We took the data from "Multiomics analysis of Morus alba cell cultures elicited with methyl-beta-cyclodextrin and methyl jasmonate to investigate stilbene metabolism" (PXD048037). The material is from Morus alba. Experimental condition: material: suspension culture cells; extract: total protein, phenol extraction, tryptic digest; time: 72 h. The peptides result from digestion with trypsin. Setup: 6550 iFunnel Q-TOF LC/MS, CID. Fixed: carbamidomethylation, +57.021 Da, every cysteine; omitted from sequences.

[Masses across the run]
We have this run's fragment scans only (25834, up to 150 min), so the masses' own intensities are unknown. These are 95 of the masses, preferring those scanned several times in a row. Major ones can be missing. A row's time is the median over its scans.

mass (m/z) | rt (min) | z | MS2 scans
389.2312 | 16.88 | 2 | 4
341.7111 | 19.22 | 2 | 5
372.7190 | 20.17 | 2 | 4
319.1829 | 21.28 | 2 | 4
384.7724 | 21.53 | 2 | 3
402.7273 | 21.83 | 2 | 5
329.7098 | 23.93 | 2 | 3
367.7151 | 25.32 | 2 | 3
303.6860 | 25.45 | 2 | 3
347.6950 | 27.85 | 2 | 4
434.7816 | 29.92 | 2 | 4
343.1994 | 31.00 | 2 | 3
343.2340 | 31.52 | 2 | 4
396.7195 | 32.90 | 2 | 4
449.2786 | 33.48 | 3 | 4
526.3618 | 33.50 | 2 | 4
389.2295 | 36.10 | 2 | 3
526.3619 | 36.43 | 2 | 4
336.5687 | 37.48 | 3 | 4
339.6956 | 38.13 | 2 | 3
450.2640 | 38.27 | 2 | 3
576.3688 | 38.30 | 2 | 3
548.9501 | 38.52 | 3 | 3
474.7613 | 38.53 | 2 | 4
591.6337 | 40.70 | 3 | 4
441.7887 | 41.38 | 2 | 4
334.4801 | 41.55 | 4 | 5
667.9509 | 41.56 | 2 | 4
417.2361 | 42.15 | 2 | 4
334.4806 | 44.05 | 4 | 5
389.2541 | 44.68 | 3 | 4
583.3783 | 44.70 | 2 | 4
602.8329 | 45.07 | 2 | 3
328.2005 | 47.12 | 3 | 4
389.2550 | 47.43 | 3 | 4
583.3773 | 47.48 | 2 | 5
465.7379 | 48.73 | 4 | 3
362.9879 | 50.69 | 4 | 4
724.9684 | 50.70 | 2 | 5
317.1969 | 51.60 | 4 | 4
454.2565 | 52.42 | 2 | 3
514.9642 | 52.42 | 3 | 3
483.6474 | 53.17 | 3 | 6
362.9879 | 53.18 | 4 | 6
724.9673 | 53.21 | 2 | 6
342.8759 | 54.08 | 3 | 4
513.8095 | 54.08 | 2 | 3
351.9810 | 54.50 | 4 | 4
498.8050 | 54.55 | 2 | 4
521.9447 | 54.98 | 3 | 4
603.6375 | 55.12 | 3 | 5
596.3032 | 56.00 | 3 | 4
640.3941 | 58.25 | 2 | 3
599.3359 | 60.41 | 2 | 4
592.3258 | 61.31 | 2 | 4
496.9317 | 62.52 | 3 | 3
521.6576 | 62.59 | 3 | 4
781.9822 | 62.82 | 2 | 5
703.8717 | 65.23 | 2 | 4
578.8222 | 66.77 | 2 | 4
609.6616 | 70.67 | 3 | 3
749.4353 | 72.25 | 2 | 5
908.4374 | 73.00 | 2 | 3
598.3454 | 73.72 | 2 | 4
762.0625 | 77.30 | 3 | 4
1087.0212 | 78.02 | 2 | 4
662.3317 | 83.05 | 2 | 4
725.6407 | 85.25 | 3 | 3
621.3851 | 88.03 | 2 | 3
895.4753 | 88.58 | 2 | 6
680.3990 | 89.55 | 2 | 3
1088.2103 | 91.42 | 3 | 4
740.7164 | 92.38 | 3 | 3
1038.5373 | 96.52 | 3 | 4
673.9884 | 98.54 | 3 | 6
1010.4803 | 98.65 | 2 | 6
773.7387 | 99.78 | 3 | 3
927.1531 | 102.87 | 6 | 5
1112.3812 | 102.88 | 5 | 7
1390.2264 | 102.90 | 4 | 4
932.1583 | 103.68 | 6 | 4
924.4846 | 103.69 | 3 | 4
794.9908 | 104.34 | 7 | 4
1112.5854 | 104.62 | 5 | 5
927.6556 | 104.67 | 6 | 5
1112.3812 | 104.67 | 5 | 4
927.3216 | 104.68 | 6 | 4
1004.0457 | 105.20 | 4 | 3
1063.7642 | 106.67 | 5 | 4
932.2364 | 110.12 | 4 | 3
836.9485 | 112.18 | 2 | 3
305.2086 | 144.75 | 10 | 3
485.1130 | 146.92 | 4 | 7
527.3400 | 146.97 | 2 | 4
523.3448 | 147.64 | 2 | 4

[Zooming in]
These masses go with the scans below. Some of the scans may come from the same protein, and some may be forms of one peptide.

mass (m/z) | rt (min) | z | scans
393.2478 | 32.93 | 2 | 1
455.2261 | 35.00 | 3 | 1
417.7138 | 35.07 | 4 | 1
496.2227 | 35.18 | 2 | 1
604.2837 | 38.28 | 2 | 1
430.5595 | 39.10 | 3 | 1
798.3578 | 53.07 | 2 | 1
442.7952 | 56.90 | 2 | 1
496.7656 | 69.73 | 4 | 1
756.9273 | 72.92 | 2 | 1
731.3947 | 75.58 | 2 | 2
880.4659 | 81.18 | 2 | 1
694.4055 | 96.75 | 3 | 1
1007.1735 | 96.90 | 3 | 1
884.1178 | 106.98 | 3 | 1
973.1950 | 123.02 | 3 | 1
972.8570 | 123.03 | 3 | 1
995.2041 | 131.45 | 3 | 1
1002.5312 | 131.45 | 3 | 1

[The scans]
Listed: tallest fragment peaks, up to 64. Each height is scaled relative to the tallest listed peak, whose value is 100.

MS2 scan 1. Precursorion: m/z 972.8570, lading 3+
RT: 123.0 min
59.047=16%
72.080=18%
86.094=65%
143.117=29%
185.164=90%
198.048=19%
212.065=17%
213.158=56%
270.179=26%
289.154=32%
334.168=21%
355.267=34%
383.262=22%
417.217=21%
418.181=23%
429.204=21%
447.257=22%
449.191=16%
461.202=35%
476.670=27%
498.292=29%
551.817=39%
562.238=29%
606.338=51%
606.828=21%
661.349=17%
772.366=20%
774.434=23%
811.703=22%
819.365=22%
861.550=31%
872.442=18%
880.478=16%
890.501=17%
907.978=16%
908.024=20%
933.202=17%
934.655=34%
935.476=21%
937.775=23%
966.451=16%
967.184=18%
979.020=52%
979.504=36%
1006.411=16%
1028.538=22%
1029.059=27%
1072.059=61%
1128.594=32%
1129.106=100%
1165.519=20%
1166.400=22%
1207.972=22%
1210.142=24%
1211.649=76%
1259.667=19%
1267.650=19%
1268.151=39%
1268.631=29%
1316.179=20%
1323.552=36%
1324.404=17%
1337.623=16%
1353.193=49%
Candidate: LVGIDYLSVAAFN[+0.9840]DLIPSHLVFLENR (likely)
From: Kynurenine formamidase (L484_027457, W9S644, Morus notabilis), if the peptide is right
Peak assignments: V immonium (72.080), L/I immonium (86.094), a2 (185.164), b2 (213.158), b3 (270.179), a4 (355.267), b4 (383.262), b5 (498.292), y10(2+) (606.338), b6 (661.349), b7 (774.434), y7 (890.501), y15(2+) (907.978), prec-NH3(3+) (967.184), y17(2+) (979.020), y18(2+) (1028.538), y19(2+) (1072.059), y20(2+) (1128.594), y21(2+) (1210.142), y10 (1211.649), y22(2+) (1267.650), y22(2+) M+1 (1268.151)

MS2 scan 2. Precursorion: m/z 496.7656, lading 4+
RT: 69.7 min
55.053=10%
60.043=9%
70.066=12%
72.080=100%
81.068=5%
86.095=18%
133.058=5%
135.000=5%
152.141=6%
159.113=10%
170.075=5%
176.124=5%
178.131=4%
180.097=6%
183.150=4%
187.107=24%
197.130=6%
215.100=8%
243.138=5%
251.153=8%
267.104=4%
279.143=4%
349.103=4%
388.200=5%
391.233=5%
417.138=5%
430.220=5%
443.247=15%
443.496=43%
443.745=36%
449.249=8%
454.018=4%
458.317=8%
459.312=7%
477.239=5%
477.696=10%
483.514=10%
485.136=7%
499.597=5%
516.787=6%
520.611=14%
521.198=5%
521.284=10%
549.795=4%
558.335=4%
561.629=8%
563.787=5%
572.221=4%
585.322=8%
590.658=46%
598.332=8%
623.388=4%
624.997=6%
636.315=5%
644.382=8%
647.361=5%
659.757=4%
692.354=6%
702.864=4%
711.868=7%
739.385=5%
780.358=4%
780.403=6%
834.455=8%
Candidate: none found

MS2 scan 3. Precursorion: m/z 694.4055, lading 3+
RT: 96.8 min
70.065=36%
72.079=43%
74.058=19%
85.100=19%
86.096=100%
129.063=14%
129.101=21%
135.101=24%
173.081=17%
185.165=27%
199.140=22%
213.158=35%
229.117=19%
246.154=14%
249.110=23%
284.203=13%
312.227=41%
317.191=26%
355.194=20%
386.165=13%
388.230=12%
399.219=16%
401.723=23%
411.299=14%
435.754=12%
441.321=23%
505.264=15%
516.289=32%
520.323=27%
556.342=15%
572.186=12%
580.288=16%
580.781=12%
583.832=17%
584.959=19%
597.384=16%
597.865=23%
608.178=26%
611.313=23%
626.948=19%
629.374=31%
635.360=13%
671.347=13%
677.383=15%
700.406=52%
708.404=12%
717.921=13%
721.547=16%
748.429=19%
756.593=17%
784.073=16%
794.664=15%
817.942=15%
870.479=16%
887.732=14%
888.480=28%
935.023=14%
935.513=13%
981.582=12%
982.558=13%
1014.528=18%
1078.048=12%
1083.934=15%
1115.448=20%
Candidate: IVVVGAGSAGLGVLSTAIQAAAR (confident)
From: Malic enzyme (L484_006551, W9SLQ6, Morus notabilis)
Peak assignments: V immonium (72.079), L/I immonium (86.096), a2 (185.165), b2 (213.158), y2 (246.154), b3 (312.227), y3 (317.191), y4 (388.230), b4 (411.299), y5 (516.289), y6 (629.374), y7 (700.406), y9-H2O (870.479), y9 (888.480), y21(2+) (935.023), b12 (981.582)

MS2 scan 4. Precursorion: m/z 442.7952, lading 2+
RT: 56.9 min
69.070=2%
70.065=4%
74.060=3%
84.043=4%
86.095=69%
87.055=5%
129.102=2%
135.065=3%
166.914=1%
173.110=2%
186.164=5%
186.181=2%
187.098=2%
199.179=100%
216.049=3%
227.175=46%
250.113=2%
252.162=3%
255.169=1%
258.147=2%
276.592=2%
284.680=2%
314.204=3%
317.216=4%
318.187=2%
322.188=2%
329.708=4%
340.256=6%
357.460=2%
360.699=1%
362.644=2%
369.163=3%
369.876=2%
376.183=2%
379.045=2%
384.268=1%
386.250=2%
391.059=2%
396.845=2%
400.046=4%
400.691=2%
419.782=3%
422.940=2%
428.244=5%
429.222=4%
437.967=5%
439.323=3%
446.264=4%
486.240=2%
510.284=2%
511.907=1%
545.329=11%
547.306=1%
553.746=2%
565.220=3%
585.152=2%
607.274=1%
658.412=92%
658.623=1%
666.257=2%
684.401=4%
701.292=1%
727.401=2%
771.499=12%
Candidate: IILVEGLK (probable)
From: Kynurenine formamidase (L484_027457, W9S644, Morus notabilis)
Peak assignments: E-H2O immonium (84.043), L/I immonium (86.095), y1-H2O (129.102), a2 (199.179), b2 (227.175), y3 (317.216), y6(2+) (329.708), b3 (340.256), y7(2+) (386.250), y4-H2O (428.244), b4 (439.323), y4 (446.264), y5 (545.329), y6 (658.412), y7 (771.499)

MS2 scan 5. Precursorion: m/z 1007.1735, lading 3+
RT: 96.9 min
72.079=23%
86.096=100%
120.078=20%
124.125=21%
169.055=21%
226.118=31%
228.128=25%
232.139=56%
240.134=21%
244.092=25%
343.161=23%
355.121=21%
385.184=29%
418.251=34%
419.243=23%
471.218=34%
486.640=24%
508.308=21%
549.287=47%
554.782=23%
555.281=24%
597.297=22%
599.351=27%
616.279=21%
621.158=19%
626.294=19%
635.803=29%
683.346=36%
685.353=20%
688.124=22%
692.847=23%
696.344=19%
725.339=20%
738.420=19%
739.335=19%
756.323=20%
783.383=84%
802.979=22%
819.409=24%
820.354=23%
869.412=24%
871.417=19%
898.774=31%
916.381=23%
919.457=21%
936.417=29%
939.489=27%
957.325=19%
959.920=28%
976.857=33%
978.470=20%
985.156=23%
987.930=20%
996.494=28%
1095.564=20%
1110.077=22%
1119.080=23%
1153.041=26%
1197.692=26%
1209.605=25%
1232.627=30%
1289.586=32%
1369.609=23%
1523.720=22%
Candidate: QVDQPGMIGTVGSILGQENVNVSFMSVGR (probable)
From: D-3-phosphoglycerate dehydrogenase (L484_027470, W9RY65, Morus notabilis)
Peak assignments: V immonium (72.079), L/I immonium (86.096), F immonium (120.078), y2 (232.139), b3 (343.161), b4 (471.218), y5 (549.287), y6 (696.344), y13-NH3(2+) (725.339), b7 (756.323), y7 (783.383), b8 (869.412), y9-H2O (978.470), y9 (996.494), y10 (1095.564), y11 (1209.605), y14 (1523.720)

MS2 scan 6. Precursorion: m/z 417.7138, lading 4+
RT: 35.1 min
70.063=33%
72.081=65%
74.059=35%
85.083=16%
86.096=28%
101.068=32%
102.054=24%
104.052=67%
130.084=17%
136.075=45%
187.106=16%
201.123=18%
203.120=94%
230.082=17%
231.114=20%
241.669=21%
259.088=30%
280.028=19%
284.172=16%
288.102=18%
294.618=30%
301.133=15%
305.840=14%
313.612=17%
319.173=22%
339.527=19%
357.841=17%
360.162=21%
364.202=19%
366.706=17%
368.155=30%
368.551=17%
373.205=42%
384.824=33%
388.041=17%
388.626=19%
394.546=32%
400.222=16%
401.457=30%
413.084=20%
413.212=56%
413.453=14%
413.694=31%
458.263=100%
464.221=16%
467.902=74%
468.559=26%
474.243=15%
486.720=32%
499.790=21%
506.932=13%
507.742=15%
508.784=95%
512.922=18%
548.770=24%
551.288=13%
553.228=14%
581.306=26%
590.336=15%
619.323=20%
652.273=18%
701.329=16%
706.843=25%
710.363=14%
Candidate: no confident match

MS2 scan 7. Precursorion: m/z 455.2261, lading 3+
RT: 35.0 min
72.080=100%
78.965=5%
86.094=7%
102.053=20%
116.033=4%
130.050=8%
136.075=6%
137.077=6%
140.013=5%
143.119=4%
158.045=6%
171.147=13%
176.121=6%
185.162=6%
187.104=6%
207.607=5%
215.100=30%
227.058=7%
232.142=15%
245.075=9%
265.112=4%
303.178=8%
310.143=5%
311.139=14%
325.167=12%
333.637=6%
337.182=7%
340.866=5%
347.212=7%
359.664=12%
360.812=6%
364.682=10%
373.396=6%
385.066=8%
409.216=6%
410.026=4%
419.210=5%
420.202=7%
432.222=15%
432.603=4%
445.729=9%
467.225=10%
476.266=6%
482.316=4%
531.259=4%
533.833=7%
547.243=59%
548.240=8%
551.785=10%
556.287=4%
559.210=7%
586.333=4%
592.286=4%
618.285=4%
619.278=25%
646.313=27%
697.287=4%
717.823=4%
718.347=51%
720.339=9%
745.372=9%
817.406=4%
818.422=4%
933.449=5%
Candidate: RFDAEVVDEAGR (confident)
From: Stress up-regulated Nod 19 protein (L484_011611, W9RZ49, Morus notabilis)
Peak assignments: V immonium (72.080), y4-H2O(2+) (207.607), y2 (232.142), int(DE) (245.075), y3 (303.178), b5(2+) (310.143), y7-NH3(2+) (364.682), b7(2+) (409.216), b3 (419.210), y4 (432.222), b9(2+) (531.259), y5 (547.243), b5 (619.278), y6 (646.313), b6 (718.347), y7 (745.372), b7 (817.406)

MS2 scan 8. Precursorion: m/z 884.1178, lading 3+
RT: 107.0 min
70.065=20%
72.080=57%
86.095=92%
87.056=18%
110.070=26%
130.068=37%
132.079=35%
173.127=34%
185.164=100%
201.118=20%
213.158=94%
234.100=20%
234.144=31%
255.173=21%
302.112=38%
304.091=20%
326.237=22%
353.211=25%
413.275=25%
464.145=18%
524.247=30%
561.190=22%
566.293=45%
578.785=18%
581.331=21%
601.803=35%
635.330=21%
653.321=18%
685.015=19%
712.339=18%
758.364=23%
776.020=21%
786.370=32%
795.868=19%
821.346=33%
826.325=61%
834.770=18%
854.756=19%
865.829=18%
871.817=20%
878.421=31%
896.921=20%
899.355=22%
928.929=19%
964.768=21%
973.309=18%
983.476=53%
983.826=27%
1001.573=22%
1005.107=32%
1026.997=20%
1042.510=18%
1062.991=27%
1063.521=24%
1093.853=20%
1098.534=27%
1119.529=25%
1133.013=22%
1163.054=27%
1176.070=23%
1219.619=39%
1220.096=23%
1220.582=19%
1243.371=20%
Candidate: unassigned

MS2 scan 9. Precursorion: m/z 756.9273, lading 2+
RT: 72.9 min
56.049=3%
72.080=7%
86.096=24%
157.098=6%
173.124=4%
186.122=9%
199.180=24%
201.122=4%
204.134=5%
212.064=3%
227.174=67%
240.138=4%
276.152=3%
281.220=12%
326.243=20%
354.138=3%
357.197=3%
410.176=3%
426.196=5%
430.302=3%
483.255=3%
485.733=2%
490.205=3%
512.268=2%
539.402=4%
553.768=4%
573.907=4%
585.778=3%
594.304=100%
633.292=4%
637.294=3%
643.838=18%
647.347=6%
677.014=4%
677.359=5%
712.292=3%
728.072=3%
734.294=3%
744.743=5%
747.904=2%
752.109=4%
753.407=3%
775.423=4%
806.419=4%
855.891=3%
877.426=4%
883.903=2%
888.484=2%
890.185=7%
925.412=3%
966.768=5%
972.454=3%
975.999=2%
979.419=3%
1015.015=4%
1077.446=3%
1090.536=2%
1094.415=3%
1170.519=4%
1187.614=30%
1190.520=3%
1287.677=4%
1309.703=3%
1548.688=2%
Candidate: LLVPSDQIGCIIGK (confident)
From: KH domain-containing protein (L484_013579, W9QPS3, Morus notabilis)
Peak assignments: V immonium (72.080), L/I immonium (86.096), y2-H2O (186.122), a2 (199.180), y2 (204.134), b2 (227.174), b3 (326.243), y4 (430.302), y11(2+) (594.304), y12(2+) (643.838), y6 (647.347), prec-H2O(2+) (747.904), b7 (753.407), y8 (888.484), y10 (1090.536), y11 (1187.614), b12 (1309.703)

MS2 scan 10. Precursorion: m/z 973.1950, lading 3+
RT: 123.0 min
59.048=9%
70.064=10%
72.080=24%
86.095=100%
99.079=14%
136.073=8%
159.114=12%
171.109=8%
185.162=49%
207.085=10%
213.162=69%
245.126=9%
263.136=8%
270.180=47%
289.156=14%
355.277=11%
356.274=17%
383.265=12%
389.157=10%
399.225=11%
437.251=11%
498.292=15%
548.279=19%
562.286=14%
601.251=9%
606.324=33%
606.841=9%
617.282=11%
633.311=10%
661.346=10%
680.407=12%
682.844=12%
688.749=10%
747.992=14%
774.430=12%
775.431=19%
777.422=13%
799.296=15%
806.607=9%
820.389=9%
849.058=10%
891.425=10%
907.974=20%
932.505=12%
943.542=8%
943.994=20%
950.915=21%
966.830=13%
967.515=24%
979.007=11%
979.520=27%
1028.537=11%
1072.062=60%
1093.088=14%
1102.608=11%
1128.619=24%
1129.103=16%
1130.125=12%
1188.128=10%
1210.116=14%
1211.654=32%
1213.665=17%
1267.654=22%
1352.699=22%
Candidate: LVGIDYLSVAAFN[+0.9840]DLIPSHLVFLENR isolated at M+1 (probable)
From: Kynurenine formamidase (L484_027457, W9S644, Morus notabilis)
Peak assignments: P immonium (70.064), V immonium (72.080), L/I immonium (86.095), a2 (185.162), b2 (213.162), b3 (270.180), b4 (383.265), y7-NH3(2+) (437.251), b5 (498.292), y10(2+) (606.324), b6 (661.346), b7 (774.430), b7 M+1 (775.431), y6 (777.422), y15(2+) (907.974), y17(2+) (979.007), y18(2+) (1028.537), y19(2+) (1072.062), b11 (1102.608), y20(2+) (1128.619), y21(2+) (1210.116), y10 (1211.654), y22(2+) (1267.654), y24(2+) (1352.699)

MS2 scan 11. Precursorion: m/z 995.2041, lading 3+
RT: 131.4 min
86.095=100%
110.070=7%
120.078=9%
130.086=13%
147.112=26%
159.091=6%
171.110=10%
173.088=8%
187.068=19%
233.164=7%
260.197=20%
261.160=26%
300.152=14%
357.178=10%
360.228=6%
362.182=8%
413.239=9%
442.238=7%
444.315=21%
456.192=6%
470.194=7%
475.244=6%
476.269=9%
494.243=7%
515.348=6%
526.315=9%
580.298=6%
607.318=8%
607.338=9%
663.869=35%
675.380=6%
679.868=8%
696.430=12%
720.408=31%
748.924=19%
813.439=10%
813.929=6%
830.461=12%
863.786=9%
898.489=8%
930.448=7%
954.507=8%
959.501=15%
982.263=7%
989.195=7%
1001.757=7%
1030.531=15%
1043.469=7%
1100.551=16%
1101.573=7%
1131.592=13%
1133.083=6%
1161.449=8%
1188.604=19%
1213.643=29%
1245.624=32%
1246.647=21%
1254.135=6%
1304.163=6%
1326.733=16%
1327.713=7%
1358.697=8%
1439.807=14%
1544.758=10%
Candidate: FLVDPQTEGIILIGEIGGTAEEDAAALIK (confident)
From: Succinyl-CoA ligase [ADP-forming] subunit alpha-1 (L484_007391, W9QCM0, Morus notabilis)
Peak assignments: L/I immonium (86.095), F immonium (120.078), y1-NH3 (130.086), y1 (147.112), int(GI) (171.110), int(EG) (187.068), a2 (233.164), y2 (260.197), b2 (261.160), int(EGI) (300.152), int(GEIG) (357.178), b3 (360.228), int(EGII) (413.239), y4 (444.315), b4 (475.244), y5 (515.348), y14(2+) (679.868), y8-NH3 (813.439), y8 (830.461), b8 (930.448), y9 (959.501), prec-H2O(3+) (989.195), y10 (1030.531), b10 (1100.551), y11 (1131.592), y12 (1188.604), b11 (1213.643), y13 (1245.624), y25-NH3(2+) (1246.647), y26-NH3(2+) (1304.163), b12 (1326.733), y14 (1358.697), b13 (1439.807), y16 (1544.758)

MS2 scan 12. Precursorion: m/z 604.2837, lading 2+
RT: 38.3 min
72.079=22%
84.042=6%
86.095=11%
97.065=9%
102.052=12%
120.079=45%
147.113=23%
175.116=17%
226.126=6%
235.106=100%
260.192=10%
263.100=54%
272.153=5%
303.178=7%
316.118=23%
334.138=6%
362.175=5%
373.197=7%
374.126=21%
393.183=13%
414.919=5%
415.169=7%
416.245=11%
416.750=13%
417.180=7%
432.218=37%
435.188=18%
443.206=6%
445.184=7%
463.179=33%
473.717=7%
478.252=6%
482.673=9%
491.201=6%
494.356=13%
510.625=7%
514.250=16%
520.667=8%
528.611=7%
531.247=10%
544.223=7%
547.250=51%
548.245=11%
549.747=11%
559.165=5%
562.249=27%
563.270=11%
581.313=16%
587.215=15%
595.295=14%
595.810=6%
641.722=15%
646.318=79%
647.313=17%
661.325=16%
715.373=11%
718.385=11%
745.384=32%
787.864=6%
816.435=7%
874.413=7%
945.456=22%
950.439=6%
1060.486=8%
Compared with scan 7, this peptide measures about 156.10 Da lighter. The peaks in common include that scan's y3, y4, y5, y6 and y7. Moved by the same mass: scan 7's b3 to 263.100 (b2 here), b5 to 463.179 (b4 here), b6 to 562.249 (b5 here).
Candidate: FDAEVVDEAGR (confident)
From: Stress up-regulated Nod 19 protein (L484_011611, W9RZ49, Morus notabilis)
Peak assignments: V immonium (72.079), F immonium (120.079), y1 (175.116), a2 (235.106), b2 (263.100), y3 (303.178), b3 (334.138), y7(2+) (373.197), y4 (432.218), a4 (435.188), b4 (463.179), y5 (547.250), b5 (562.249), y6 (646.318), b6 (661.325), y7 (745.384), y8 (874.413), y9 (945.456), y10 (1060.486)

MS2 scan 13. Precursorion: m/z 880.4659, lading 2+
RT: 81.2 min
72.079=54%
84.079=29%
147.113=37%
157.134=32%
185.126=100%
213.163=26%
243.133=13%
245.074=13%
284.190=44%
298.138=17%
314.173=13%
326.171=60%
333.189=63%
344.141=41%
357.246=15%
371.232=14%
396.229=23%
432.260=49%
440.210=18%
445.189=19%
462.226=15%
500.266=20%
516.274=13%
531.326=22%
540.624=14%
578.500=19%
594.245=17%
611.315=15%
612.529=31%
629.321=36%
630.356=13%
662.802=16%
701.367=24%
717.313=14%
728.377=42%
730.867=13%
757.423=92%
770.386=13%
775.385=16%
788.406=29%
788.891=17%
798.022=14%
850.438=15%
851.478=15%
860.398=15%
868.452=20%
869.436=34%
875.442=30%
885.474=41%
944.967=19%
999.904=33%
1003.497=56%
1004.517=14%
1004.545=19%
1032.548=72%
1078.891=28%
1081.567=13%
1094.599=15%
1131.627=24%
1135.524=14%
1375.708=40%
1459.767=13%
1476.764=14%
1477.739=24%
Candidate: ALVTDEVFQPEVVWK (confident)
From: 2-isopropylmalate synthase (L484_024708, W9R4M5, Morus notabilis)
Peak assignments: V immonium (72.079), y1 (147.113), a2 (157.134), b2 (185.126), int(DE) (245.074), int(PEV) (326.171), y2 (333.189), y3 (432.260), int(VTDE) (445.189), b5 (500.266), y4 (531.326), b6-H2O (611.315), b6 (629.321), b7 (728.377), y6 (757.423), y13(2+) (788.406), y7-NH3 (868.452), b8 (875.442), y7 (885.474), b9 (1003.497), y8 (1032.548), y9 (1131.627), y11 (1375.708), y12 (1476.764)

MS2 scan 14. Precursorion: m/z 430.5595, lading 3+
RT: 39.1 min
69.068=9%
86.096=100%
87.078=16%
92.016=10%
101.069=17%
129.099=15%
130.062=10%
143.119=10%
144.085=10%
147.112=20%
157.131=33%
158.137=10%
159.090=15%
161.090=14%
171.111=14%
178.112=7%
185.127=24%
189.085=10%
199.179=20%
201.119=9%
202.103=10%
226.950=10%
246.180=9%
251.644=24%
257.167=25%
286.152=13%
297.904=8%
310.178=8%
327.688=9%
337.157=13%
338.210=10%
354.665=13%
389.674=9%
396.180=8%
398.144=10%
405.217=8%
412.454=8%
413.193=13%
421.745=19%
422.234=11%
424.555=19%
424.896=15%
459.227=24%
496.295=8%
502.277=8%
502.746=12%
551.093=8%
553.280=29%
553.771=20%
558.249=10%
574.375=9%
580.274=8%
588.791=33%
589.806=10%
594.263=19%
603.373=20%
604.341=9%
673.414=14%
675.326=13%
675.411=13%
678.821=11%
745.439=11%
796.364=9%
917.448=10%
Candidate: IATSPIHMEYK (confident)
From: 2-isopropylmalate synthase (L484_024708, W9R4M5, Morus notabilis)
Peak assignments: L/I immonium (86.096), y1 (147.112), a2 (157.131), b2 (185.127), y2 (310.178), int(HME) (398.144), prec-H2O(3+) (424.555), y7(2+) (459.227), y8(2+) (502.746), y9(2+) (553.280), y10-NH3(2+) (580.274), y10(2+) (588.791), y7 (917.448)

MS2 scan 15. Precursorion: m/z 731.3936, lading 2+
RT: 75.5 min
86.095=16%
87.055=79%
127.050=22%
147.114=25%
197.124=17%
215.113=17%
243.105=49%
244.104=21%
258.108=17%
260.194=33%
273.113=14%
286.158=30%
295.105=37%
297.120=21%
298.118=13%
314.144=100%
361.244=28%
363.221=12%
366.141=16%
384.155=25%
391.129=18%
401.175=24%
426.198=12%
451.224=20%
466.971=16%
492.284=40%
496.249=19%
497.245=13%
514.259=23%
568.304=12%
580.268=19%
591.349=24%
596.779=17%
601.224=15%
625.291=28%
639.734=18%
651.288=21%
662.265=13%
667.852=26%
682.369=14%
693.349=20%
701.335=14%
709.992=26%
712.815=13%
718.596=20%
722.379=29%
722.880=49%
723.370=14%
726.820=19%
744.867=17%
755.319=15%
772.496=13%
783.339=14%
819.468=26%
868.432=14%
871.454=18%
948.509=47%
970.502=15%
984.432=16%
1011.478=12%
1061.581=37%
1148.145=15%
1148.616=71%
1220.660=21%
Candidate: AGNASLEEVVMTLK (probable)
From: 2-isopropylmalate synthase (L484_024708, W9R4M5, Morus notabilis)
Peak assignments: L/I immonium (86.095), N immonium (87.055), y1 (147.114), a3 (215.113), b3 (243.105), y2 (260.194), b4-NH3 (297.120), b4 (314.144), y3 (361.244), b5-NH3 (384.155), b5 (401.175), y4 (492.284), b6-H2O (496.249), b6-NH3 (497.245), b6 (514.259), y5 (591.349), b7-H2O (625.291), prec-H2O(2+) (722.379), prec-NH3(2+) (722.880), b8-NH3 (755.319), y7 (819.468), y8 (948.509), b10 (970.502), y9 (1061.581), y10 (1148.616)

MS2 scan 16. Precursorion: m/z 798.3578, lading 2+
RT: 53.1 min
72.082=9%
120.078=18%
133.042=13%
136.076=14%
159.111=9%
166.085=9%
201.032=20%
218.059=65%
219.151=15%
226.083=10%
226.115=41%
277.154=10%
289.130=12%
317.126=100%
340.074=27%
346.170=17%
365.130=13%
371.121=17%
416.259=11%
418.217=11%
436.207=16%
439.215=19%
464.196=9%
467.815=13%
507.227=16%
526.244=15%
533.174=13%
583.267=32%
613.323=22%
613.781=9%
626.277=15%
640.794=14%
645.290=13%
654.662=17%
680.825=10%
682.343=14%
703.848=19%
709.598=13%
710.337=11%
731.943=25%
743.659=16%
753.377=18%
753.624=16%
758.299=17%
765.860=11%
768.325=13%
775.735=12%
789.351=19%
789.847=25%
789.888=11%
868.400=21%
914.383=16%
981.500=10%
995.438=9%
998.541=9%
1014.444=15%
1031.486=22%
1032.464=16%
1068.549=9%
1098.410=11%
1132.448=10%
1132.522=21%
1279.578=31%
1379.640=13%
Candidate: GCVFTYDAVGSYEK (confident)
From: Proteasome subunit beta (L484_022430, W9QSD8, Morus notabilis)
Peak assignments: V immonium (72.082), C(cam) immonium (133.042), Y immonium (136.076), b2 (218.059), a3 (289.130), b3 (317.126), y3 (439.215), b4 (464.196), y9-H2O(2+) (507.227), y4 (526.244), y5 (583.267), y12-H2O(2+) (680.825), y6 (682.343), y7 (753.377), prec-H2O(2+) (789.351), prec-NH3(2+) (789.847), y8 (868.400), b8 (914.383), b9-H2O (995.438), y9-NH3 (1014.444), y9 (1031.486), y10 (1132.522), y11 (1279.578)

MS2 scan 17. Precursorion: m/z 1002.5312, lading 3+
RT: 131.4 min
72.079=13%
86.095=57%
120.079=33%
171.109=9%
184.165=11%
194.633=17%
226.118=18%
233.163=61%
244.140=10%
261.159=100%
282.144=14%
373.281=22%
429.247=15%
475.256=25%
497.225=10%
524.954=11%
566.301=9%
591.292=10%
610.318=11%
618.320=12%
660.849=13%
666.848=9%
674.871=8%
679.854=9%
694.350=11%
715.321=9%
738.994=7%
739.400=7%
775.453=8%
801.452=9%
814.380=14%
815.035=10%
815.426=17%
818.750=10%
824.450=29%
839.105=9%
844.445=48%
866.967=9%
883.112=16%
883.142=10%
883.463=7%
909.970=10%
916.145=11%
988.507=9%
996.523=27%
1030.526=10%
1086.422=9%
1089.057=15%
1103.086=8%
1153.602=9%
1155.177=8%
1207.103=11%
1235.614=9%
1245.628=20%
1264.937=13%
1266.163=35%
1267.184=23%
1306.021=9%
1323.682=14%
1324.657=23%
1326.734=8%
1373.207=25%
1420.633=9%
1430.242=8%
Candidate: FLVDPQTEGIILIGEIGGTAEEDAAALIK with a sodium ion in place of a proton (+21.982 Da); the site is not settled (possible)
From: Succinyl-CoA ligase [ADP-forming] subunit alpha-1 (L484_007391, W9QCM0, Morus notabilis), if the peptide is right
Peak assignments: V immonium (72.079), L/I immonium (86.095), F immonium (120.079), int(PQ) (226.118), a2 (233.163), b2 (261.159), y3 (373.281), b4 (475.256), y11(2+) (566.301), y14(2+) (679.854), prec-H2O(3+) (996.523), y10 (1030.526), y22(2+) (1103.086), y23(2+) (1153.602), b11 (1235.614), y13 (1245.628), y25(2+) (1266.163), y26(2+) (1323.682), y27(2+) (1373.207)

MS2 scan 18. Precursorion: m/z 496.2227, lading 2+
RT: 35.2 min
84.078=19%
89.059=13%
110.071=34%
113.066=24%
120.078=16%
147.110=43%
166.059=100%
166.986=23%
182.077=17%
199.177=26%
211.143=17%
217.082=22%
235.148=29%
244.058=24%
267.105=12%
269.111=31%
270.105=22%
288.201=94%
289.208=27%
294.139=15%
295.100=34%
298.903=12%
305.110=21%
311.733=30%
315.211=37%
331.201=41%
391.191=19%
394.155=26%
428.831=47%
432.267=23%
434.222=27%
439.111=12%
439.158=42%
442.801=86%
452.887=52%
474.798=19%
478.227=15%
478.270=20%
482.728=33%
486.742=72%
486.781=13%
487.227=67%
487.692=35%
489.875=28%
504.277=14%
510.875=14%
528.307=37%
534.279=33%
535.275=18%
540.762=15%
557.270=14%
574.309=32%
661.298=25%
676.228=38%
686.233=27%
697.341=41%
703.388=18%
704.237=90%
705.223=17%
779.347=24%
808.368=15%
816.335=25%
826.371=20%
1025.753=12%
Candidate: [+27.9949]-HEYMDLR (likely)
From: Proteasome subunit beta (L484_022430, W9QSD8, Morus notabilis), if the peptide is right
Peak assignments: H immonium (110.071), b1 (166.059), a2 (267.105), y2 (288.201), b2 (295.100), y4 (534.279), b5-H2O (686.233), y5 (697.341), b5 (704.237), y6-H2O (808.368), y6 (826.371)

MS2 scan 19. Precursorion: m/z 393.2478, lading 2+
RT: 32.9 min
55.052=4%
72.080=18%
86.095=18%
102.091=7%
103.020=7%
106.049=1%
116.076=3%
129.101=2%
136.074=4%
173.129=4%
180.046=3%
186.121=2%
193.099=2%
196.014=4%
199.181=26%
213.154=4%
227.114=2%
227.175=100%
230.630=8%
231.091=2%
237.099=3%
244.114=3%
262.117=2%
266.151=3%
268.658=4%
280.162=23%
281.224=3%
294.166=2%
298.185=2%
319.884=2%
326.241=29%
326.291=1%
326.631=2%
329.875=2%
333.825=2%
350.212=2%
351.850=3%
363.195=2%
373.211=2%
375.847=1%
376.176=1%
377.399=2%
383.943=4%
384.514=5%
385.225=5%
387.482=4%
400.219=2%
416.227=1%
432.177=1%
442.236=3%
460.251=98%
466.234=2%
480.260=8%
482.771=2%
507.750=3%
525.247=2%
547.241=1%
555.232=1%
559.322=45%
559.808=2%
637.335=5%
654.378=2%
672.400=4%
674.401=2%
Candidate: LLVPTSR (likely)
From: KH domain-containing protein (L484_013579, W9QPS3, Morus notabilis), if the peptide is right
Peak assignments: V immonium (72.080), L/I immonium (86.095), a2 (199.181), b2 (227.175), y4(2+) (230.630), y5(2+) (280.162), b3 (326.241), y3 (363.195), y4-H2O (442.236), y4 (460.251), y5 (559.322), y6 (672.400)

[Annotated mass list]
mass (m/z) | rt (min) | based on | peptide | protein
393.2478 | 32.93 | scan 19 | LLVPTSR (uncertain) | KH domain-containing protein (W9QPS3), if the peptide is right
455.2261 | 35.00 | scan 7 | RFDAEVVDEAGR | Stress up-regulated Nod 19 protein (W9RZ49)
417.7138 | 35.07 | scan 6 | unknown | -
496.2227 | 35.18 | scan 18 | [+27.9949]-HEYMDLR (uncertain) | Proteasome subunit beta (W9QSD8), if the peptide is right
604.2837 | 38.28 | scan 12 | FDAEVVDEAGR | Stress up-regulated Nod 19 protein (W9RZ49)
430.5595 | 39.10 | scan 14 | IATSPIHMEYK | 2-isopropylmalate synthase (W9R4M5)
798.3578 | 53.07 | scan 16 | GCVFTYDAVGSYEK | Proteasome subunit beta (W9QSD8)
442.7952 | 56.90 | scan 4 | IILVEGLK | Kynurenine formamidase (W9S644)
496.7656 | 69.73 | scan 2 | unknown | -
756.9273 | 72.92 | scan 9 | LLVPSDQIGCIIGK | KH domain-containing protein (W9QPS3)
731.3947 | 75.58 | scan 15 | AGNASLEEVVMTLK | 2-isopropylmalate synthase (W9R4M5)
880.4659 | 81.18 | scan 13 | ALVTDEVFQPEVVWK | 2-isopropylmalate synthase (W9R4M5)
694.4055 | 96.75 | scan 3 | IVVVGAGSAGLGVLSTAIQAAAR | Malic enzyme (W9SLQ6)
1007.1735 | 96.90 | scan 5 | QVDQPGMIGTVGSILGQENVNVSFMSVGR | D-3-phosphoglycerate dehydrogenase (W9RY65)
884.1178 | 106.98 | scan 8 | unknown | -
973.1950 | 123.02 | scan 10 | LVGIDYLSVAAFN[+0.9840]DLIPSHLVFLENR isolated at M+1 | Kynurenine formamidase (W9S644)
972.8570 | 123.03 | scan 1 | LVGIDYLSVAAFN[+0.9840]DLIPSHLVFLENR (uncertain) | Kynurenine formamidase (W9S644), if the peptide is right
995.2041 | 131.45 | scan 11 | FLVDPQTEGIILIGEIGGTAEEDAAALIK | Succinyl-CoA ligase [ADP-forming] subunit alpha-1 (W9QCM0)
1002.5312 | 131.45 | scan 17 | FLVDPQTEGIILIGEIGGTAEEDAAALIK with a sodium ion in place of a proton (+21.982 Da); the site is not settled (only a guess) | Succinyl-CoA ligase [ADP-forming] subunit alpha-1 (W9QCM0), if the peptide is right

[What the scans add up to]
- Scans 4 and 10: 2 peptides of Kynurenine formamidase (L484_027457, W9S644, Morus notabilis). These scans cover residues 208-233 and 262-269 of its 301 residues. Scan 1 may belong here too.
- Scans 7 and 12: 2 peptides of Stress up-regulated Nod 19 protein (L484_011611, W9RZ49, Morus notabilis). These scans cover residues 71-82 of its 420 residues.
- Scans 13, 14 and 15: 3 peptides of 2-isopropylmalate synthase (L484_024708, W9R4M5, Morus notabilis). These scans cover residues 198-208, 335-348 and 481-495 of its 637 residues.